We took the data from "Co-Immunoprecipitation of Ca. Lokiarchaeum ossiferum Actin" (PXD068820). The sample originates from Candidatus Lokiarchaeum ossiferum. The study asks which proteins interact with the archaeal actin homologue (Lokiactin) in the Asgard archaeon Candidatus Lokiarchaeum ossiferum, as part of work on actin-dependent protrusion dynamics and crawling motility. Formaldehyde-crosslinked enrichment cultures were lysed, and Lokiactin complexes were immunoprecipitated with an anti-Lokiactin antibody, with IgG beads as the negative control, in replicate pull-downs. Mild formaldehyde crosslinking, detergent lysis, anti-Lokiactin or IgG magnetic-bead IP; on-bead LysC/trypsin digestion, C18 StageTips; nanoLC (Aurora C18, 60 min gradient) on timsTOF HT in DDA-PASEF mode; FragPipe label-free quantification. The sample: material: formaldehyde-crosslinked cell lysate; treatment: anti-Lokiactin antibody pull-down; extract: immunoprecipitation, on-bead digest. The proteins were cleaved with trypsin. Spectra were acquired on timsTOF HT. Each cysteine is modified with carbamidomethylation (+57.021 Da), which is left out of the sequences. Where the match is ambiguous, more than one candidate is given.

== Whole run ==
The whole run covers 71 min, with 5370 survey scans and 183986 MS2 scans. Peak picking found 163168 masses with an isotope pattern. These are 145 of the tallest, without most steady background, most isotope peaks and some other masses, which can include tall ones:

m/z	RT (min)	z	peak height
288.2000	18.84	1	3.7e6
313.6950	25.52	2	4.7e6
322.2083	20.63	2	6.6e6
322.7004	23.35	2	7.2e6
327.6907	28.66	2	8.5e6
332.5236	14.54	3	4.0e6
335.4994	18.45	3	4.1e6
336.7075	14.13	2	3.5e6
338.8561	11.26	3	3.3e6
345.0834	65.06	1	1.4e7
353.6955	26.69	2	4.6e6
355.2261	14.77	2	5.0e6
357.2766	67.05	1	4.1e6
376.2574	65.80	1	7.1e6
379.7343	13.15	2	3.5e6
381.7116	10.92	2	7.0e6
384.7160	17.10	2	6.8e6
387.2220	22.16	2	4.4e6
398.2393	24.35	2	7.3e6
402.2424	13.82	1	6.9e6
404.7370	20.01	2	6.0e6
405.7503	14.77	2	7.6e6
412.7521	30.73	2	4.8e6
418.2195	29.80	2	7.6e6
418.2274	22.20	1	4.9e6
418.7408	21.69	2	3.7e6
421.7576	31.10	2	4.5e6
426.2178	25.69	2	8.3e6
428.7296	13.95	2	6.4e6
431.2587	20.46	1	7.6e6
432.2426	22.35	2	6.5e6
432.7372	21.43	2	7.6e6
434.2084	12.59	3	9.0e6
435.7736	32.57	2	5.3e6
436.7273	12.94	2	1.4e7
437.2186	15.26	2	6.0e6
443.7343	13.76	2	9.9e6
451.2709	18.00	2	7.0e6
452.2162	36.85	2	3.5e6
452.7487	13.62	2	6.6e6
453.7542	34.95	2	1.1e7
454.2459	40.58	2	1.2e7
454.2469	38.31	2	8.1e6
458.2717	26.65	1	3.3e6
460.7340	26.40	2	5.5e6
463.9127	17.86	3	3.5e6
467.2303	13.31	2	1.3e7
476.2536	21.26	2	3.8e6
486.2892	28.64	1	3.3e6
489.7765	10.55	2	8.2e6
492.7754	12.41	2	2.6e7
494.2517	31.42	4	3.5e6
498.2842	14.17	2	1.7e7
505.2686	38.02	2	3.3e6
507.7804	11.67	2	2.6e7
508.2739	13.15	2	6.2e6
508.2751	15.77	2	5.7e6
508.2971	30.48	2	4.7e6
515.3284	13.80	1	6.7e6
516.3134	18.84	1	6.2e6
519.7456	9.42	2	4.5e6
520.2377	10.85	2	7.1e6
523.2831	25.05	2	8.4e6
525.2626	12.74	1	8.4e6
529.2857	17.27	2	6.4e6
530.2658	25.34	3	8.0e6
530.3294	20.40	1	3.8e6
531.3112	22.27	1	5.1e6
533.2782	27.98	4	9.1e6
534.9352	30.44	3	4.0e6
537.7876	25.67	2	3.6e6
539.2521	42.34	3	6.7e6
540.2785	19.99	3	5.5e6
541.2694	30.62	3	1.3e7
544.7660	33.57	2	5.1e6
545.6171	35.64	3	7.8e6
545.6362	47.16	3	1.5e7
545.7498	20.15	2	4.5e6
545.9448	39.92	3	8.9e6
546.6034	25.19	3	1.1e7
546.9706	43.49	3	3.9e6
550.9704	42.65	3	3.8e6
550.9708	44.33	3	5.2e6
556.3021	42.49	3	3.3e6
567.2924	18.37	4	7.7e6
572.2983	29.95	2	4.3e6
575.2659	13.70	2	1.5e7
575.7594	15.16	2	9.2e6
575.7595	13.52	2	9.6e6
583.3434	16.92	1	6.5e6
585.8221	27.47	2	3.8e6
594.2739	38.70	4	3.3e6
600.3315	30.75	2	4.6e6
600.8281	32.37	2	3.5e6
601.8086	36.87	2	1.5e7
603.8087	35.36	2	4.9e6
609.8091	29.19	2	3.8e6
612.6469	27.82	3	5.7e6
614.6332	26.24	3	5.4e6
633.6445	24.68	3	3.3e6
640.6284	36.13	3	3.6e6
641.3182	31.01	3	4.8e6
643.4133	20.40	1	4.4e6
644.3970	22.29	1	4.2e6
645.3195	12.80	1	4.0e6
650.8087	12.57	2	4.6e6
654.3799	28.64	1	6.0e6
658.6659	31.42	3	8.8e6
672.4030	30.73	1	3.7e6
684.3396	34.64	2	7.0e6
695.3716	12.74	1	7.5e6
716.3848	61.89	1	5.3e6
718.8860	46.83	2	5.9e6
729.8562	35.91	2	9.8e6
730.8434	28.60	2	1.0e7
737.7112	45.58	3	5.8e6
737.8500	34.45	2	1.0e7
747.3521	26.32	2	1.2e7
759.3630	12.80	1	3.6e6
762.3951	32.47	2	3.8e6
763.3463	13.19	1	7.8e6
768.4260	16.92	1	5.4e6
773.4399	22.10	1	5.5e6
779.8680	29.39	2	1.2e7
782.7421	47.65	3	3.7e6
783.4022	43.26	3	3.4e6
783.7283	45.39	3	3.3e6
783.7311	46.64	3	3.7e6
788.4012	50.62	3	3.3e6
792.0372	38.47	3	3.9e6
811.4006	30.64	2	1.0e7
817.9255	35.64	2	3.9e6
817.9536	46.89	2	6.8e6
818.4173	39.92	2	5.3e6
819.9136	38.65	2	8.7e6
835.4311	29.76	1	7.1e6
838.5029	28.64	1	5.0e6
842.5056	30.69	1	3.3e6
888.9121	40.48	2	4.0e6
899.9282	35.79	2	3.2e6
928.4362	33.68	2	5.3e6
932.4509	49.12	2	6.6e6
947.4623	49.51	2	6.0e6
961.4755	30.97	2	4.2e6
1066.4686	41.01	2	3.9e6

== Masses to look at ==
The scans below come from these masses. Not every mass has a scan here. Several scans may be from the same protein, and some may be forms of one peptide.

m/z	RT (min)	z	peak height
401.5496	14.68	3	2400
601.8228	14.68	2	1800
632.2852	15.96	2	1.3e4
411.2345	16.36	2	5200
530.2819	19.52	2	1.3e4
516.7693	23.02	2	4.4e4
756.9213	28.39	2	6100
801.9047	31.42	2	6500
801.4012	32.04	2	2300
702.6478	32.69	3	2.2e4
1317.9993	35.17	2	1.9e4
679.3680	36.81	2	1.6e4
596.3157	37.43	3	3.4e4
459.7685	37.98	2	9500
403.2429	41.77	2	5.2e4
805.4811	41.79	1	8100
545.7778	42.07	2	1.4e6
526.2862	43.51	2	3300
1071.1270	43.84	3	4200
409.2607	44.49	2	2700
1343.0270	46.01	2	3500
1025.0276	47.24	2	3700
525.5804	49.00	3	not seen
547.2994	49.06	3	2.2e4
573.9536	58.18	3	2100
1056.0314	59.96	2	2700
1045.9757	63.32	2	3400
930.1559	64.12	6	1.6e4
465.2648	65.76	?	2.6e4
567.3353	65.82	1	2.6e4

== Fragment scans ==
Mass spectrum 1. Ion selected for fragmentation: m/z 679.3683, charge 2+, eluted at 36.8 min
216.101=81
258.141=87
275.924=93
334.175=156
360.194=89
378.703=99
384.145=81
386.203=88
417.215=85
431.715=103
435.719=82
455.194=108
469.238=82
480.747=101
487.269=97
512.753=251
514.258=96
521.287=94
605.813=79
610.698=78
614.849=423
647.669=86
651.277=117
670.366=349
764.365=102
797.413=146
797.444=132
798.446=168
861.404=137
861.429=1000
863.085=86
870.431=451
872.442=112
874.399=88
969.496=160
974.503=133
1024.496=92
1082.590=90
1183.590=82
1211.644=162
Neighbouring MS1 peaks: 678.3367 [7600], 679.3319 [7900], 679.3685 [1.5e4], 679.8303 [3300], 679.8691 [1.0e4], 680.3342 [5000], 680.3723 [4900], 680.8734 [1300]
ID: ERVEGLADVIEK (prob. 99%)
Source protein: Uncharacterized protein (NEF87_002201, A0ABY6HTN5)
Fragment assignments: y9++ = 487.269, y11++ = 614.849, b4 = 514.258, b8 = 870.431, b8++ = 435.719, b9 = 969.496, b10 = 1082.590, b11 = 1211.644, y2-H2O = 258.141, b6-NH3++ = 334.175, prec-H2O++ = 670.366

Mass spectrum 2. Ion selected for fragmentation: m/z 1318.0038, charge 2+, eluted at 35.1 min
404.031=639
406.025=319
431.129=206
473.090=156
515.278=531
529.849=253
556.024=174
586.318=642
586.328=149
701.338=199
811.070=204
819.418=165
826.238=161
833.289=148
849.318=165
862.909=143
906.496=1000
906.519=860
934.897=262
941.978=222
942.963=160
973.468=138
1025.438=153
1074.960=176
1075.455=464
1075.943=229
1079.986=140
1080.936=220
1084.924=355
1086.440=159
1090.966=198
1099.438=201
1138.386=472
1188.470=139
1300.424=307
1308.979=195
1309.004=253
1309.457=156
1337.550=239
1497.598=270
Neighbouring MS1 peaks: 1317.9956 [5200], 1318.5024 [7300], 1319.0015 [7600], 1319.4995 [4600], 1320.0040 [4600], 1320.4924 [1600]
ID: CTGCGECVDVCPSECYDAPVDGK (prob. 60%); other (prob. 40%)
Source protein: Ferredoxin (NEF87_000176, A0ABY6HMV2), if the peptide is right
Fragment assignments: y5 = 515.278, y6 = 586.318, y7 = 701.338, y12 = 1337.550, y13 = 1497.598, b10 = 1138.386, prec-H2O++ = 1309.004, prec-NH3++ = 1309.457

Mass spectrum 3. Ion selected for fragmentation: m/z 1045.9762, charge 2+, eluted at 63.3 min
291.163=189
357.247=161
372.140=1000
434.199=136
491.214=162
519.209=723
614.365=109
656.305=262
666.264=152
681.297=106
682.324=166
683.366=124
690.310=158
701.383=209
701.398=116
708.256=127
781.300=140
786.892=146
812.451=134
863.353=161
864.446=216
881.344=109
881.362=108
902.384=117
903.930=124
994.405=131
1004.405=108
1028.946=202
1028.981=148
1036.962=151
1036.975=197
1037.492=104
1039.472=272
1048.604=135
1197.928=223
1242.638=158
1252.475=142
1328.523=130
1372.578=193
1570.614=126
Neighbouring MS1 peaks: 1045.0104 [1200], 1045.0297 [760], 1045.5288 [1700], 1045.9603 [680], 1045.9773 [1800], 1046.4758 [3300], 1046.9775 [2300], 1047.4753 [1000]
ID: [Acetyl]-AEEFFNTMNTYSEQPLK (prob. 99%)
Source protein: Uncharacterized protein (NEF87_002201, A0ABY6HTN5)
Fragment assignments: y3 = 357.247, y6 = 701.383, y7 = 864.446, y11++ = 656.305, b3 = 372.140, b4 = 519.209, b5 = 666.264, b7 = 881.362, y6-H2O = 683.366, b7-H2O = 863.353, b8-H2O = 994.405, b11-H2O = 1372.578, a4 = 491.214, prec-H2O++ = 1036.962

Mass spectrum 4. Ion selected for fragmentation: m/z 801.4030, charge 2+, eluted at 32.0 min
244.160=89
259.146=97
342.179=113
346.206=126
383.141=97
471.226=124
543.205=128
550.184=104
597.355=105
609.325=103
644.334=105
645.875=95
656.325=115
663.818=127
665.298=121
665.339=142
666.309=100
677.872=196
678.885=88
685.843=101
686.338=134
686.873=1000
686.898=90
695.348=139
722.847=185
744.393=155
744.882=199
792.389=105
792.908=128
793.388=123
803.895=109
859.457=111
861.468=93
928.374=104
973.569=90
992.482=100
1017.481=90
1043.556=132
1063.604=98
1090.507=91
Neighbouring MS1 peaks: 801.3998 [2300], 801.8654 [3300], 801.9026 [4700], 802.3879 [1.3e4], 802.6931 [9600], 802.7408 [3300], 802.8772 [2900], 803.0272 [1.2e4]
ID: NVQESSPHLFVESK at M+1 (prob. 85%); other (prob. 15%)
Source protein: ABC3 transporter permease C-terminal domain-containing protein (NEF87_000851, A0ABY6HPU8)
Fragment assignments: y5 = 609.325, y9 = 1043.556, b3 = 342.179, b4 = 471.226, b9 = 992.482, y12-NH3++ = 685.843, prec-NH3++ = 792.389, y12-NH3++ 13C = 686.338

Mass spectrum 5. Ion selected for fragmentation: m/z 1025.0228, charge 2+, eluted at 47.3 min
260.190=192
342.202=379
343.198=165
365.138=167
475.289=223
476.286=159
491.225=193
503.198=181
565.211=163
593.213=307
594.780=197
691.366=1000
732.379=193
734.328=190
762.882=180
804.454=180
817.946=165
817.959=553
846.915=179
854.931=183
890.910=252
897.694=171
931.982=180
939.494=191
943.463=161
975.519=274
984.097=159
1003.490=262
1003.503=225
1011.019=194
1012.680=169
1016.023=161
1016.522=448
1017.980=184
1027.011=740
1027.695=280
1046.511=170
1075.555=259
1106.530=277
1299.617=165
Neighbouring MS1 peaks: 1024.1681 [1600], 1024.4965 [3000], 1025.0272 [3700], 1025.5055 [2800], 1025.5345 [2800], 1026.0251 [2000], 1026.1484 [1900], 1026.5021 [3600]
ID: VIELYDNNINGISENTIK (prob. 85%); other (prob. 15%)
Source protein: Knr4/Smi1-like domain-containing protein (NEF87_004487, A0ABY6I0U5)
Fragment assignments: y4 = 475.289, y6 = 691.366, y7 = 804.454, y9 = 975.519, b3 = 342.202, b8-H2O = 943.463, prec-H2O++ = 1016.023, prec-NH3++ = 1016.522

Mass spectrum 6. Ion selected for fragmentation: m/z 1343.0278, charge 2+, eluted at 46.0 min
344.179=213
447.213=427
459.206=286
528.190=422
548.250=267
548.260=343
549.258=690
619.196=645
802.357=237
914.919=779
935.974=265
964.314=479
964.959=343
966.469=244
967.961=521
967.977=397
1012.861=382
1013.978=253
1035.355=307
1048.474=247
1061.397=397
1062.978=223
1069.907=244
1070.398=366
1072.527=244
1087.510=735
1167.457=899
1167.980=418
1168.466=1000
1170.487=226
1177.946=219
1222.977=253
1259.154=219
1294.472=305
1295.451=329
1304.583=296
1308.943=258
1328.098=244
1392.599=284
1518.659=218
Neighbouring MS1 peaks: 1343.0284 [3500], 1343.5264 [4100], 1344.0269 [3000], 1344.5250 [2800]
ID: EDDCVGCQACVSGCPEEAITIEDA (prob. 90%)
Source protein: Ferredoxin (NEF87_000176, A0ABY6HMV2)
Fragment assignments: y4 = 447.213, y5 = 548.260, y10 = 1087.510, y12 = 1304.583, b5 = 619.196, b8 = 964.314, b9 = 1035.355, b11 = 1294.472, int QACV = 459.206

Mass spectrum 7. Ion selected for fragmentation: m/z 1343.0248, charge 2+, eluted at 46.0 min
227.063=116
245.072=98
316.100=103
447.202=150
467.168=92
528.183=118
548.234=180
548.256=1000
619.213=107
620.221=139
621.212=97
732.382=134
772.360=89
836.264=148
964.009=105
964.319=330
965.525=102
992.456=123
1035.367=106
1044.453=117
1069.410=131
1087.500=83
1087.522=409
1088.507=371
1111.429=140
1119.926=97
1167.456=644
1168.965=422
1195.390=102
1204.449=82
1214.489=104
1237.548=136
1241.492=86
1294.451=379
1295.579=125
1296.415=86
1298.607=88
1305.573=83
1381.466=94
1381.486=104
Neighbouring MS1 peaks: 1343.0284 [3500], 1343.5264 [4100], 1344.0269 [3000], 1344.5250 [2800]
The same precursor as scan 6 and at about the same time. The peaks in common include that scan's b8, b9, b11, y4, y5 and y10.
ID: EDDCVGCQACVSGCPEEAITIEDA (prob. 99%)
Source protein: Ferredoxin (NEF87_000176, A0ABY6HMV2)
Fragment assignments: y4 = 447.202, y5 = 548.256, y7 = 732.382, y10 = 1087.522, b2 = 245.072, b5 = 619.213, b7 = 836.264, b8 = 964.319, b9 = 1035.367, b10 = 1195.390, b11 = 1294.451, b12 = 1381.486, b2-H2O = 227.063

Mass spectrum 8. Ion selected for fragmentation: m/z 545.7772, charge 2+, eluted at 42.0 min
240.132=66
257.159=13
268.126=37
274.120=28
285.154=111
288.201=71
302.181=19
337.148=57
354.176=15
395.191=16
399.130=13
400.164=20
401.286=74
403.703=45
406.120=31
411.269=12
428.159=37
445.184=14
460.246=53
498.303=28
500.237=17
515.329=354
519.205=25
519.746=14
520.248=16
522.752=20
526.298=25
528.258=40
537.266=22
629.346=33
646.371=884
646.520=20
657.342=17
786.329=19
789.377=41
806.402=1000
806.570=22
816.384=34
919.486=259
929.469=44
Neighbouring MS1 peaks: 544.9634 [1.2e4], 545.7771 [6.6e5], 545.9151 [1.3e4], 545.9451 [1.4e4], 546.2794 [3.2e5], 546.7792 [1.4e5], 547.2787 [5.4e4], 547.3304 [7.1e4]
ID: NGIEEM[Oxidation]ILR (prob. 50%); other (prob. 50%)
Source protein: N-acetyltransferase domain-containing protein (NEF87_003721, A0ABY6HVL1), if the peptide is right
Fragment assignments: y2 = 288.201, y3 = 401.286, y6 = 806.402, y6++ = 403.703, y7 = 919.486, y7++ = 460.246, b3 = 285.154, y6-NH3 = 789.377, y6-NH3++ = 395.191, b3-NH3 = 268.126, b7-NH3 = 786.329, a3 = 257.159, prec-NH3++ = 537.266, int IEEM[Oxidation] = 519.205

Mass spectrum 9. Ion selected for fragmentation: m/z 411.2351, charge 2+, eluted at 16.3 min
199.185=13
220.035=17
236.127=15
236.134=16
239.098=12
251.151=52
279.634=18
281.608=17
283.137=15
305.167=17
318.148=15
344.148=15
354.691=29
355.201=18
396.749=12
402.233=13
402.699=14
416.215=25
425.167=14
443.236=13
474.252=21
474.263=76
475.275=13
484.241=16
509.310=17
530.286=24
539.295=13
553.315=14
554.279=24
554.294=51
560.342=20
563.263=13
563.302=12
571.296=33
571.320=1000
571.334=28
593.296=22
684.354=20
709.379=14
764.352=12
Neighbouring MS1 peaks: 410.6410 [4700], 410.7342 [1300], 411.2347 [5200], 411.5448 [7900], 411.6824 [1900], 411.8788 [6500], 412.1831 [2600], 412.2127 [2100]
ID: IHPIEGR (prob. 90%)
Source protein: Adenylosuccinate lyase (NEF87_003996, A0ABY6HW12)
Fragment assignments: y4 = 474.263, y5 = 571.320, y6++ = 354.691, b2 = 251.151, y5-H2O = 553.315, y5-NH3 = 554.294, prec-H2O++ = 402.233

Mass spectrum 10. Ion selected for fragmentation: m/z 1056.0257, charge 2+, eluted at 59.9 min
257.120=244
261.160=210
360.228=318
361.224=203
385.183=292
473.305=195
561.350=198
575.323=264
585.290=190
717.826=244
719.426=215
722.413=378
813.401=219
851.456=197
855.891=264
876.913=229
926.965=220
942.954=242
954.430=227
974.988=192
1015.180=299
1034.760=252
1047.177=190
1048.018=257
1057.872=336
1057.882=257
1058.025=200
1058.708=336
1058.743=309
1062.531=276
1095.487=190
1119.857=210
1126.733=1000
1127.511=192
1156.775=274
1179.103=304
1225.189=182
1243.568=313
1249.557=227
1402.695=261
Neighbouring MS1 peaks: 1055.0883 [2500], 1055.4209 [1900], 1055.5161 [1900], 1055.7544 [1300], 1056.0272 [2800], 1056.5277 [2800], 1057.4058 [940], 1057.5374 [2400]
ID: IFVISNDINEDEFDIISK (prob. 90%)
Source protein: Knr4/Smi1-like domain-containing protein (NEF87_004487, A0ABY6I0U5)
Fragment assignments: y6 = 722.413, y7 = 851.456, b2 = 261.160, b3 = 360.228, b4 = 473.305, b11-NH3 = 1243.568

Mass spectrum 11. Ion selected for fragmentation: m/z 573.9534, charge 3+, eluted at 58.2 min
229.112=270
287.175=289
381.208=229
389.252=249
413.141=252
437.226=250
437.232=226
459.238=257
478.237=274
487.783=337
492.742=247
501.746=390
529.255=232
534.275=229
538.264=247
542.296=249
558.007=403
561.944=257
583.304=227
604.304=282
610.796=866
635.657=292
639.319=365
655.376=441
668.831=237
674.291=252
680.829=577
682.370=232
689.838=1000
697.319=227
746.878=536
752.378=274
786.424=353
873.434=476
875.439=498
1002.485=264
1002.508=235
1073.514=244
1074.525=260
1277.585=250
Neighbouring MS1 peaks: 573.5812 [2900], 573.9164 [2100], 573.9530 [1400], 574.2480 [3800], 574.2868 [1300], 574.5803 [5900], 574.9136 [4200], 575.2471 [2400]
ID: EVITGFAESMLMHVR (prob. 99%)
Source protein: MaoC-like domain-containing protein (NEF87_003612, A0ABY6HUY0)
Fragment assignments: y4 = 542.296, y5 = 655.376, y6 = 786.424, y7 = 873.434, y7++ = 437.226, y8 = 1002.485, y8++ = 501.746, y9 = 1073.514, y10++ = 610.796, y11++ = 639.319, y12++ = 689.838, y8-H2O++ = 492.742, y12-H2O++ = 680.829, y9 13C = 1074.525

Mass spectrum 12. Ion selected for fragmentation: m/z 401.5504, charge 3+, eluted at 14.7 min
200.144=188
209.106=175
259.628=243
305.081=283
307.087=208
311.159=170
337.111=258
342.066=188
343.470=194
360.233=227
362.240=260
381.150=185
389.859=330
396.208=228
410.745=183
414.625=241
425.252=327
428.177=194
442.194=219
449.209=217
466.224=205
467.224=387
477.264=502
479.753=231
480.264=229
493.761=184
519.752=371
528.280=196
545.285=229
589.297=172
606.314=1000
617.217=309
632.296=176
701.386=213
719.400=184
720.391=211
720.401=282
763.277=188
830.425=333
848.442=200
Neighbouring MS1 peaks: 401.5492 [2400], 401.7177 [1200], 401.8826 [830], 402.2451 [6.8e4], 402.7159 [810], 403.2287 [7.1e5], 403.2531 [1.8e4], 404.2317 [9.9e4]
ID: LNQQLEDSKK (prob. 99%)
Source protein: PAS domain S-box protein (NEF87_003764, A0ABY6HY55)
Fragment assignments: y3 = 362.240, y5 = 606.314, y6 = 719.400, y9++ = 545.285, y6-H2O = 701.386, y7-NH3 = 830.425, y8-NH3++ = 479.753, b4-NH3 = 467.224, a2 = 200.144

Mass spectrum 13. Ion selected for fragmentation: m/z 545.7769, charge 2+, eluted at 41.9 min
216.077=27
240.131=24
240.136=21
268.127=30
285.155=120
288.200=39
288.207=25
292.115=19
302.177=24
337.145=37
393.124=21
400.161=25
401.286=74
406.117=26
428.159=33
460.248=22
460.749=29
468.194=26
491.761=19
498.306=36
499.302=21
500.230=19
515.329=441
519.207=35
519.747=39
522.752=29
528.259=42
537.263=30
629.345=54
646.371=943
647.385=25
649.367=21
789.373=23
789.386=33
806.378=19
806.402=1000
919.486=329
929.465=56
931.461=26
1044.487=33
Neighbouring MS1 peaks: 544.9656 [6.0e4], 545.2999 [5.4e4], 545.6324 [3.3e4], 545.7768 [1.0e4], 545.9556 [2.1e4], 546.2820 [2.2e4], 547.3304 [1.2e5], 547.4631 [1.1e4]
ID: NGIEEM[Oxidation]ILR (prob. 35%); other (prob. 65%)
Source protein: N-acetyltransferase domain-containing protein (NEF87_003721, A0ABY6HVL1), if the peptide is right
Fragment assignments: y2 = 288.200, y3 = 401.286, y6 = 806.402, y7 = 919.486, y7++ = 460.248, b3 = 285.155, y6-NH3 = 789.386, b3-NH3 = 268.127, prec-NH3++ = 537.263, int IEEM[Oxidation] = 519.207

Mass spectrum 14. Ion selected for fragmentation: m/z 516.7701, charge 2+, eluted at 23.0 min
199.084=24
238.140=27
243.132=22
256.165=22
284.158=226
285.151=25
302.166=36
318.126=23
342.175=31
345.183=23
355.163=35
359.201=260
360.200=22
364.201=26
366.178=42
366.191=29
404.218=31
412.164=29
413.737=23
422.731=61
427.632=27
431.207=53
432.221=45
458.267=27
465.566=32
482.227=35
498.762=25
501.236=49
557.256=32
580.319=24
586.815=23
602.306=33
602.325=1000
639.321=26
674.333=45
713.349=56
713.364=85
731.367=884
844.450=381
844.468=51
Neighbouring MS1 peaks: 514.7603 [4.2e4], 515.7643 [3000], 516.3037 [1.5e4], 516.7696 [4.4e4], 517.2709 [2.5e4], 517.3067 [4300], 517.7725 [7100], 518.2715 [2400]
ID: STLESGVPSR (prob. 99%)
Fragment assignments: y3 = 359.201, y4 = 458.267, y6 = 602.325, y7 = 731.367, y7++ = 366.191, y8 = 844.450, y8++ = 422.731, b3 = 302.166, b4 = 431.207, b7 = 674.333, y3-NH3 = 342.175, y7-H2O = 713.364, b3-H2O = 284.158, b6-H2O = 557.256, int LE = 243.132

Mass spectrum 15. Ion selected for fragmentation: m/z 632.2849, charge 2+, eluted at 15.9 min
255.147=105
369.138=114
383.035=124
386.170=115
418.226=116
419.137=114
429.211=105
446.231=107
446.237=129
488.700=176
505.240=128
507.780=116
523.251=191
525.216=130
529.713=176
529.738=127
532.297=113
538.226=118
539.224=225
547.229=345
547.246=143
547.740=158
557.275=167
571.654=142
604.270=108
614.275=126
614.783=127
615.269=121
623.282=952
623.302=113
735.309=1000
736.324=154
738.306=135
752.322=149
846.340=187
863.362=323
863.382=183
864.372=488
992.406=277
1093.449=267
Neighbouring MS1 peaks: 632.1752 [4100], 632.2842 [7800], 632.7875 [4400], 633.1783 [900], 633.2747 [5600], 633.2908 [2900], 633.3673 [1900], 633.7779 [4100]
ID: GLTEQCEGNAGK (prob. 90%)
Source protein: Adenylosuccinate lyase (NEF87_003996, A0ABY6HW12)
Fragment assignments: y5 = 446.237, y7 = 735.309, y8 = 863.362, y9 = 992.406, y10 = 1093.449, y10++ = 547.229, y5-NH3 = 429.211, y8-NH3 = 846.340, y10-H2O++ = 538.226, prec-H2O++ = 623.282

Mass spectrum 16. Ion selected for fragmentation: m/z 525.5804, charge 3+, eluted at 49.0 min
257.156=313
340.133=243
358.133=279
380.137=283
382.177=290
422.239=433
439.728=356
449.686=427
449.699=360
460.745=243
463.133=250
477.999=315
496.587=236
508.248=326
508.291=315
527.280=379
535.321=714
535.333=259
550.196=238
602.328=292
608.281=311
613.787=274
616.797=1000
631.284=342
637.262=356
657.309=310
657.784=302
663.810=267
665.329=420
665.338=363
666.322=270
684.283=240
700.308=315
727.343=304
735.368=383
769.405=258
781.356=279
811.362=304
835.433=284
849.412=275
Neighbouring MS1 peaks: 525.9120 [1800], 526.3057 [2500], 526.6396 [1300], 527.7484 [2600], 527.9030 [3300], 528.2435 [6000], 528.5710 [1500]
ID: MNPHEMWNIFQK (prob. 90%)
Source protein: sulfopyruvate decarboxylase (NEF87_004218, A0ABY6HWM9)
Fragment assignments: y3 = 422.239, y4 = 535.321, y6 = 835.433, y9++ = 616.797, y10++ = 665.329, y9-NH3++ = 608.281

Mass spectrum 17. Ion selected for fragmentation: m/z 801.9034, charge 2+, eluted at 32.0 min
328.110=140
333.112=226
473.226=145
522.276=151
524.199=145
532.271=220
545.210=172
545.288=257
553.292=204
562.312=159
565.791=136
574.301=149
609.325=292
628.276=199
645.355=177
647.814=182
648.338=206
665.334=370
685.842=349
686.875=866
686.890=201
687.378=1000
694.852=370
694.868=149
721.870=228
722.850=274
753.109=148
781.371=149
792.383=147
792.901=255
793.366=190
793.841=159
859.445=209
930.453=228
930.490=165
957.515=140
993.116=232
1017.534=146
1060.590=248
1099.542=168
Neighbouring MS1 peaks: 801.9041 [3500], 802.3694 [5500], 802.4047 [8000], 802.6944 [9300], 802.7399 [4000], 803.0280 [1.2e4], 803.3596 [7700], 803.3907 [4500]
ID: NVQESSPHLFVESK at M+2 (prob. 45%); N[Deamidated]VQESSPHLFVESK at M+1 (prob. 5%); other (prob. 50%)
A deamidated peptide is hard to tell from a heavier isotope of the unmodified one.
Source protein: ABC3 transporter permease C-terminal domain-containing protein (NEF87_000851, A0ABY6HPU8), if the peptide is right
Fragment assignments (best match): y5 = 609.325, y9++ = 522.276, y10++ = 565.791, y12-NH3++ = 685.842, prec-NH3++ = 792.383

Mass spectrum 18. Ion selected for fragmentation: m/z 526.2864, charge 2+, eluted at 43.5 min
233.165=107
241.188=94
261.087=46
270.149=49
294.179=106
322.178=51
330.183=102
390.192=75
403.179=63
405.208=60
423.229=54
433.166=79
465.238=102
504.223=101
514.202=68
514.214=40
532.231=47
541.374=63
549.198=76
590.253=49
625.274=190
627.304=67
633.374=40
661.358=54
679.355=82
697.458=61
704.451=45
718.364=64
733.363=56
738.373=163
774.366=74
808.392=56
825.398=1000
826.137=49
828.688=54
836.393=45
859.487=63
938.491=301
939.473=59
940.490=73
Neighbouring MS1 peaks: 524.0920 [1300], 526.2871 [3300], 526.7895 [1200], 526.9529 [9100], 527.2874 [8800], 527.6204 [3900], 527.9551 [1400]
ID: ILSISDEFK (prob. 99%)
Source protein: Knr4/Smi1-like domain-containing protein (NEF87_004487, A0ABY6I0U5)
Fragment assignments: y2 = 294.179, y3 = 423.229, y5 = 625.274, y6 = 738.373, y7 = 825.398, y8 = 938.491, y3-H2O = 405.208

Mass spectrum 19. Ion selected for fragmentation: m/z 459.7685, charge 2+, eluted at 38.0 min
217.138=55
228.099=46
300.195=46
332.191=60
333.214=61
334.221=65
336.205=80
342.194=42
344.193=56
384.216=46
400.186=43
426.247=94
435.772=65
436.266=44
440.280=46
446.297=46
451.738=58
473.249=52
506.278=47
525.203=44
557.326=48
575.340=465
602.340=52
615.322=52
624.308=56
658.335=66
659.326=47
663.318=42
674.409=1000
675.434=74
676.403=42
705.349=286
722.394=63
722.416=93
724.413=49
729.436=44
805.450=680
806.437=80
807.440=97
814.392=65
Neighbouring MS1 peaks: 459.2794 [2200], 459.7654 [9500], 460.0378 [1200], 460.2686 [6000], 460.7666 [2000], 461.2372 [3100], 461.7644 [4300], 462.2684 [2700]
ID: IMVELVSK (prob. 99%)
Source protein: Adenylosuccinate lyase (NEF87_003996, A0ABY6HW12)
Fragment assignments: y3 = 333.214, y4 = 446.297, y5 = 575.340, y6 = 674.409, y7 = 805.450, y5-H2O = 557.326, a2 = 217.138

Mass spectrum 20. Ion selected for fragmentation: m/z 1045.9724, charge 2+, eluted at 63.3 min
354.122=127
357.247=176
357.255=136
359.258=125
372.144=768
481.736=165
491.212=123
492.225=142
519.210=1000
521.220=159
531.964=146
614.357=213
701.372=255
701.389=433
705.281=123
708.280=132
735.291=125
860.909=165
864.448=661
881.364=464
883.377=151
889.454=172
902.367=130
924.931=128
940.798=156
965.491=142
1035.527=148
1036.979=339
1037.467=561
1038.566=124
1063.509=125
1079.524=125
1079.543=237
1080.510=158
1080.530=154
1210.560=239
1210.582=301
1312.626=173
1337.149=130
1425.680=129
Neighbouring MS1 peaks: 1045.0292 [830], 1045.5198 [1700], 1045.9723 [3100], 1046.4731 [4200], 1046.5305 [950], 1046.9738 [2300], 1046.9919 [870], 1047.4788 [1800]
Same precursor as scan 3 and at about the same time. Recurring here: that scan's b3, b4, b7, y3, y6 and y7.
ID: [Acetyl]-AEEFFNTMNTYSEQPLK (prob. 99%)
Source protein: Uncharacterized protein (NEF87_002201, A0ABY6HTN5)
Fragment assignments: y3 = 357.247, y5 = 614.357, y6 = 701.389, y7 = 864.448, y8 = 965.491, y9 = 1079.543, y10 = 1210.582, y12 = 1425.680, y15++ = 924.931, b3 = 372.144, b4 = 519.210, b7 = 881.364, a4 = 491.212, prec-H2O++ = 1036.979, prec-NH3++ = 1037.467

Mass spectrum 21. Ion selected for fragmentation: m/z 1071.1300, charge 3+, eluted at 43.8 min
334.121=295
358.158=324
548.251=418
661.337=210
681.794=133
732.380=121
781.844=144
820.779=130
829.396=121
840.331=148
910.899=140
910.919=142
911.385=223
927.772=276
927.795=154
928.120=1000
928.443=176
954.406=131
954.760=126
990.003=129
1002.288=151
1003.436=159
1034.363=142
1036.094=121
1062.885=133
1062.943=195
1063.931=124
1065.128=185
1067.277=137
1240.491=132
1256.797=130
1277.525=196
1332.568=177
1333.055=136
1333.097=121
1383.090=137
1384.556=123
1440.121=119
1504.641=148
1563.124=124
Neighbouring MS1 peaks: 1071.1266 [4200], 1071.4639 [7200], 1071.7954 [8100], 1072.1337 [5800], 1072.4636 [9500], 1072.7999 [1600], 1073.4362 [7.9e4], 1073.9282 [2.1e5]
ID: TVVAREDDCVGCQACVSGCPEEAITIEDA (prob. 90%)
Source protein: Ferredoxin (NEF87_000176, A0ABY6HMV2)
Fragment assignments: y3 = 334.121, y5 = 548.251, y6 = 661.337, y7 = 732.380, b12++ = 681.794, b16++ = 910.899, b17++ = 954.406, b19++ = 1062.943, b22++ = 1240.491, b24++ = 1332.568, b25++ = 1383.090, prec-H2O+++ = 1065.128, int IED = 358.158

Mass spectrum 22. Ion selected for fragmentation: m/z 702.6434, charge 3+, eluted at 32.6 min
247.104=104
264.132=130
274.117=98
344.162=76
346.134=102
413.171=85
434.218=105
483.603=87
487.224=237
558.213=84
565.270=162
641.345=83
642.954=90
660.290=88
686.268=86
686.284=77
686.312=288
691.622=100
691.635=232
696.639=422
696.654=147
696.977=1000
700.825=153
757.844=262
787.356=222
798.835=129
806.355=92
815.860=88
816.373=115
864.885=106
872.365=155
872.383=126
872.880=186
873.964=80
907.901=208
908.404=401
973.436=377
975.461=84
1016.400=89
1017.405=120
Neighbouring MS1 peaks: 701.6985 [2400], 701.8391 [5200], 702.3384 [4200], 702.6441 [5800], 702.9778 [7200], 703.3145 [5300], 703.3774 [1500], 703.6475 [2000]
ID: QYANDNGVDGVWTHDDATK (prob. 75%); other (prob. 25%)
Fragment assignments: y4 = 434.218, y6 = 686.312, y7 = 787.356, y8 = 973.436, y8++ = 487.224, y10++ = 565.270, y13++ = 700.825, y14++ = 757.844, y16++ = 872.383, y17++ = 907.901, y15-H2O++ = 806.355, b2-H2O = 274.117, b3-NH3 = 346.134, b10-H2O = 1016.400, b10-NH3 = 1017.405, a2 = 264.132, prec-H2O+++ = 696.639, prec-NH3+++ = 696.977, y16++ 13C = 872.880, y17++ 13C = 908.404

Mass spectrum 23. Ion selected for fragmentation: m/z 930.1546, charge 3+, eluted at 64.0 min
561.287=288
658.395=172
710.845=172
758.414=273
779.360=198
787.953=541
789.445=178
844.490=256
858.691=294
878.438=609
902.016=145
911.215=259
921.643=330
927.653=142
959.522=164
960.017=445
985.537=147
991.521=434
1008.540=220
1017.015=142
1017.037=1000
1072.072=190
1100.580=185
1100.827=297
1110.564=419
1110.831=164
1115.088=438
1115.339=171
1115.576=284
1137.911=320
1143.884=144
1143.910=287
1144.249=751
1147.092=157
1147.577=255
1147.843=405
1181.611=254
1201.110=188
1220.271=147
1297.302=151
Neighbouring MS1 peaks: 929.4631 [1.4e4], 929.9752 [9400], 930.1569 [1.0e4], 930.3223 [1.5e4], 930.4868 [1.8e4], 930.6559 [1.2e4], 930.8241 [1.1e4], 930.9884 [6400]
ID: none found

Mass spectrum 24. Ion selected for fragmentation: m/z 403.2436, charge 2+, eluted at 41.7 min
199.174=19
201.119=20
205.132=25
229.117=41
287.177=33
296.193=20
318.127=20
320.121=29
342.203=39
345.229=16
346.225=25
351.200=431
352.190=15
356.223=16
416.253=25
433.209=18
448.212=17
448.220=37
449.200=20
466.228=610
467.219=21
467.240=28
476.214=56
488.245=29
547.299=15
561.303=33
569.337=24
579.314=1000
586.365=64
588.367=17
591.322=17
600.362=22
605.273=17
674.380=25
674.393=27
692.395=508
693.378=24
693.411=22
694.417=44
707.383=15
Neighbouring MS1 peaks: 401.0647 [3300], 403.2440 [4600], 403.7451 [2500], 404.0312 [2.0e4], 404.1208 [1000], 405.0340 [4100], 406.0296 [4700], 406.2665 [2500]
ID: IIIDFGK (prob. 99%)
Source protein: Ferredoxin (NEF87_000176, A0ABY6HMV2)
Fragment assignments: y3 = 351.200, y4 = 466.228, y5 = 579.314, y6 = 692.395, y4-H2O = 448.220, y4-NH3 = 449.200, y5-H2O = 561.303, y6-H2O = 674.393, int ID = 229.117, int DFG = 320.121, int IID = 342.203, int IDFG = 433.209

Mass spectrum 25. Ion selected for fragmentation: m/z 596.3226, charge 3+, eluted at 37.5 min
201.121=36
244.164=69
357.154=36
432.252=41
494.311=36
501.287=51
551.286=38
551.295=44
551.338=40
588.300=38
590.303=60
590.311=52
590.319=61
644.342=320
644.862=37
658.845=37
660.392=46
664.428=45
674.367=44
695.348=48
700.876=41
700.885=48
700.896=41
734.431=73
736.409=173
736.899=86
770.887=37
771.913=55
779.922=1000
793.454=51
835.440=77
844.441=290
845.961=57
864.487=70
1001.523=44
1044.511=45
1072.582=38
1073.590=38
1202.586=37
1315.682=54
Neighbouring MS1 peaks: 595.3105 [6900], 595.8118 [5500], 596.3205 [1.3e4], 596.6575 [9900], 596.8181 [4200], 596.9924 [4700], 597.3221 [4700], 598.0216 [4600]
ID: VESALSQAHAELGHLPK (prob. 99%)
Source protein: Adenylosuccinate lyase (NEF87_003996, A0ABY6HW12)
Fragment assignments: y2 = 244.164, y4 = 494.311, y5 = 551.338, y7 = 793.454, y8 = 864.487, y9++ = 501.287, y10 = 1072.582, y12++ = 644.342, y13++ = 700.885, y14++ = 736.409, y15++ = 779.922, y16++ = 844.441, y16-H2O++ = 835.440, a2 = 201.121, prec-H2O+++ = 590.319, y10 13C = 1073.590

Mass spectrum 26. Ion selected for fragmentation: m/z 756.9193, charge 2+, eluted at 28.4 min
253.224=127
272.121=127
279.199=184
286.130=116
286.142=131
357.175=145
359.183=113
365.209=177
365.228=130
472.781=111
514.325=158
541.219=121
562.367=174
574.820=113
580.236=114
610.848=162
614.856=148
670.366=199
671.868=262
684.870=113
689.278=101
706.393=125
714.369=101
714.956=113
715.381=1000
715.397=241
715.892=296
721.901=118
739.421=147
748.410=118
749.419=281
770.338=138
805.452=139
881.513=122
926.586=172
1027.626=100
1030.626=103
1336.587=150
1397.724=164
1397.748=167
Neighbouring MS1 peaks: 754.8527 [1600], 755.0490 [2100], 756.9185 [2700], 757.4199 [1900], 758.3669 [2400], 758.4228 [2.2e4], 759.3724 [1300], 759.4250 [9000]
ID: no confident match

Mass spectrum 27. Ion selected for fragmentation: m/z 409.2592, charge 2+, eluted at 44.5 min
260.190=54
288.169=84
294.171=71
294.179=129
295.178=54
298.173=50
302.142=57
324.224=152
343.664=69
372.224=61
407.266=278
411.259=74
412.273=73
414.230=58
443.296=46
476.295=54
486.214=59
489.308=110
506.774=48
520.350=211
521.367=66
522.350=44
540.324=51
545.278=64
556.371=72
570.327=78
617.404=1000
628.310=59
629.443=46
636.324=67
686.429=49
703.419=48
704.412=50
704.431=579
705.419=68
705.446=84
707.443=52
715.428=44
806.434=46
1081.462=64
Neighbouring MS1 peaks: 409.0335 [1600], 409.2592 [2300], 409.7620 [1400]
ID: ISPLLFK (prob. 99%)
Source protein: Knr4/Smi1-like domain-containing protein (NEF87_004487, A0ABY6I0U5)
Fragment assignments: y2 = 294.179, y3 = 407.266, y4 = 520.350, y5 = 617.404, y6 = 704.431, b3 = 298.173, b4 = 411.259, y6-H2O = 686.429

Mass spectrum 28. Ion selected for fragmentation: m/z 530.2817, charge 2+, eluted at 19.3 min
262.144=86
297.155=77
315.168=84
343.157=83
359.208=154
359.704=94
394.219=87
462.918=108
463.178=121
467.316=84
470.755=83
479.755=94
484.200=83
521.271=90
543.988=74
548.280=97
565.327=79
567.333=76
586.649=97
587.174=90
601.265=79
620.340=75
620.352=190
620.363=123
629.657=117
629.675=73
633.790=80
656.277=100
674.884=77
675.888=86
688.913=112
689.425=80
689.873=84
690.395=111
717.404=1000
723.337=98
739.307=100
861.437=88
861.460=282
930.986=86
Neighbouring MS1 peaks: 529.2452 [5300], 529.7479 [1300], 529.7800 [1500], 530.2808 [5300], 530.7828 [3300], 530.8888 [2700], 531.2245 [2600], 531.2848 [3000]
ID: TPGSPPPPPGR (prob. 90%)
Source protein: Uncharacterized protein (NEF87_002201, A0ABY6HTN5)
Fragment assignments: y6 = 620.352, y7 = 717.404, y7++ = 359.208, y9 = 861.460, y10++ = 479.755, b4 = 343.157, y10-H2O++ = 470.755, a4 = 315.168, prec-H2O++ = 521.271

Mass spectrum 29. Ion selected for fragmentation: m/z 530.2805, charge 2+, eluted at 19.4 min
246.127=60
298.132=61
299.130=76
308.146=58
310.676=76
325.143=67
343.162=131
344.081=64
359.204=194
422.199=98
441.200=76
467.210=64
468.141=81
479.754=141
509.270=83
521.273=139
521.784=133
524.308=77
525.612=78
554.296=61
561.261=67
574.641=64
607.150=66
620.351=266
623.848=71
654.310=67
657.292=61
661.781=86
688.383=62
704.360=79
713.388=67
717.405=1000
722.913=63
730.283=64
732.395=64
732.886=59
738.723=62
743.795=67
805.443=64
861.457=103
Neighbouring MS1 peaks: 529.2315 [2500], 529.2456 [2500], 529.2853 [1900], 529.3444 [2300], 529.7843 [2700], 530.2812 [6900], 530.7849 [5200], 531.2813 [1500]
Same precursor as scan 28 and at about the same time. Recurring here: scan 28's b4, y6, y7, y7++, y9 and y10++.
ID: TPGSPPPPPGR (prob. 90%)
Source protein: Uncharacterized protein (NEF87_002201, A0ABY6HTN5)
Fragment assignments: y6 = 620.351, y6++ = 310.676, y7 = 717.405, y7++ = 359.204, y9 = 861.457, y10++ = 479.754, b4 = 343.162, b5-H2O = 422.199, prec-H2O++ = 521.273

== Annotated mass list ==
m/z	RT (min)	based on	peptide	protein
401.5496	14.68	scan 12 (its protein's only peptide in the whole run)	LNQQLEDSKK	PAS domain S-box protein (A0ABY6HY55) (rests on one peptide)
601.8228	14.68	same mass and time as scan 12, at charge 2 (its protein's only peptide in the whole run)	LNQQLEDSKK	PAS domain S-box protein (A0ABY6HY55) (rests on one peptide)
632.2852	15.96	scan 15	GLTEQCEGNAGK	Adenylosuccinate lyase (A0ABY6HW12)
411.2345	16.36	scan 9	IHPIEGR	Adenylosuccinate lyase (A0ABY6HW12)
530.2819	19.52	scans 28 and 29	TPGSPPPPPGR	Uncharacterized protein (A0ABY6HTN5)
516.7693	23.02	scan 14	STLESGVPSR	-
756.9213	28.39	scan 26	unknown	-
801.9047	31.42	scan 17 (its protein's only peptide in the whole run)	NVQESSPHLFVESK at M+2 (only a guess)	ABC3 transporter permease C-terminal domain-containing protein (A0ABY6HPU8), if the peptide is right (rests on one peptide)
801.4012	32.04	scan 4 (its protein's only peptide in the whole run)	NVQESSPHLFVESK at M+1	ABC3 transporter permease C-terminal domain-containing protein (A0ABY6HPU8) (rests on one peptide)
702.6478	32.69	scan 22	QYANDNGVDGVWTHDDATK (uncertain)	-
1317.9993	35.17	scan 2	CTGCGECVDVCPSECYDAPVDGK (uncertain)	Ferredoxin (A0ABY6HMV2), if the peptide is right
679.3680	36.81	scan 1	ERVEGLADVIEK	Uncharacterized protein (A0ABY6HTN5)
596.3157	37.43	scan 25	VESALSQAHAELGHLPK	Adenylosuccinate lyase (A0ABY6HW12)
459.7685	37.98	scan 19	IMVELVSK	Adenylosuccinate lyase (A0ABY6HW12)
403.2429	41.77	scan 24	IIIDFGK	Ferredoxin (A0ABY6HMV2)
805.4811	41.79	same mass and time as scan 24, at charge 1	IIIDFGK	Ferredoxin (A0ABY6HMV2)
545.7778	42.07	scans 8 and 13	NGIEEM[Oxidation]ILR (uncertain)	N-acetyltransferase domain-containing protein (A0ABY6HVL1), if the peptide is right
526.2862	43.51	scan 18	ILSISDEFK	Knr4/Smi1-like domain-containing protein (A0ABY6I0U5)
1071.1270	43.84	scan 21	TVVAREDDCVGCQACVSGCPEEAITIEDA	Ferredoxin (A0ABY6HMV2)
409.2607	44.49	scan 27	ISPLLFK	Knr4/Smi1-like domain-containing protein (A0ABY6I0U5)
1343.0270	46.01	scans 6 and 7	EDDCVGCQACVSGCPEEAITIEDA	Ferredoxin (A0ABY6HMV2)
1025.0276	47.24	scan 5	VIELYDNNINGISENTIK	Knr4/Smi1-like domain-containing protein (A0ABY6I0U5)
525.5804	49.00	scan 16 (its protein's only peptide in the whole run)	MNPHEMWNIFQK	sulfopyruvate decarboxylase (A0ABY6HWM9) (rests on one peptide)
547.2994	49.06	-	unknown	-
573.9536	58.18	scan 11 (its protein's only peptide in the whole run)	EVITGFAESMLMHVR	MaoC-like domain-containing protein (A0ABY6HUY0) (rests on one peptide)
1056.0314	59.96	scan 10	IFVISNDINEDEFDIISK	Knr4/Smi1-like domain-containing protein (A0ABY6I0U5)
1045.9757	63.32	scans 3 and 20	[Acetyl]-AEEFFNTMNTYSEQPLK	Uncharacterized protein (A0ABY6HTN5)
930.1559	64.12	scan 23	unknown	-
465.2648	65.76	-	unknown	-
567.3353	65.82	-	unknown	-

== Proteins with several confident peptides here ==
- Scans 1, 3, 20, 28 and 29: 3 peptides of Uncharacterized protein (NEF87_002201, A0ABY6HTN5). These scans cover residues 2-30 and 99-109 of its 152 residues.
- Scans 5, 10, 18 and 27: 4 peptides of Knr4/Smi1-like domain-containing protein (NEF87_004487, A0ABY6I0U5). These scans cover residues 157-174, 249-257, 321-327 and 333-350 of its 520 residues.
- Scans 6, 7, 21 and 24: 3 peptides of Ferredoxin (NEF87_000176, A0ABY6HMV2). These scans cover residues 6-12 and 36-64 of its 64 residues. Scan 2 may belong here too.
- Scans 9, 15, 19 and 25: 4 peptides of Adenylosuccinate lyase (NEF87_003996, A0ABY6HW12). These scans cover residues 6-12, 34-50, 87-98 and 378-385 of its 459 residues.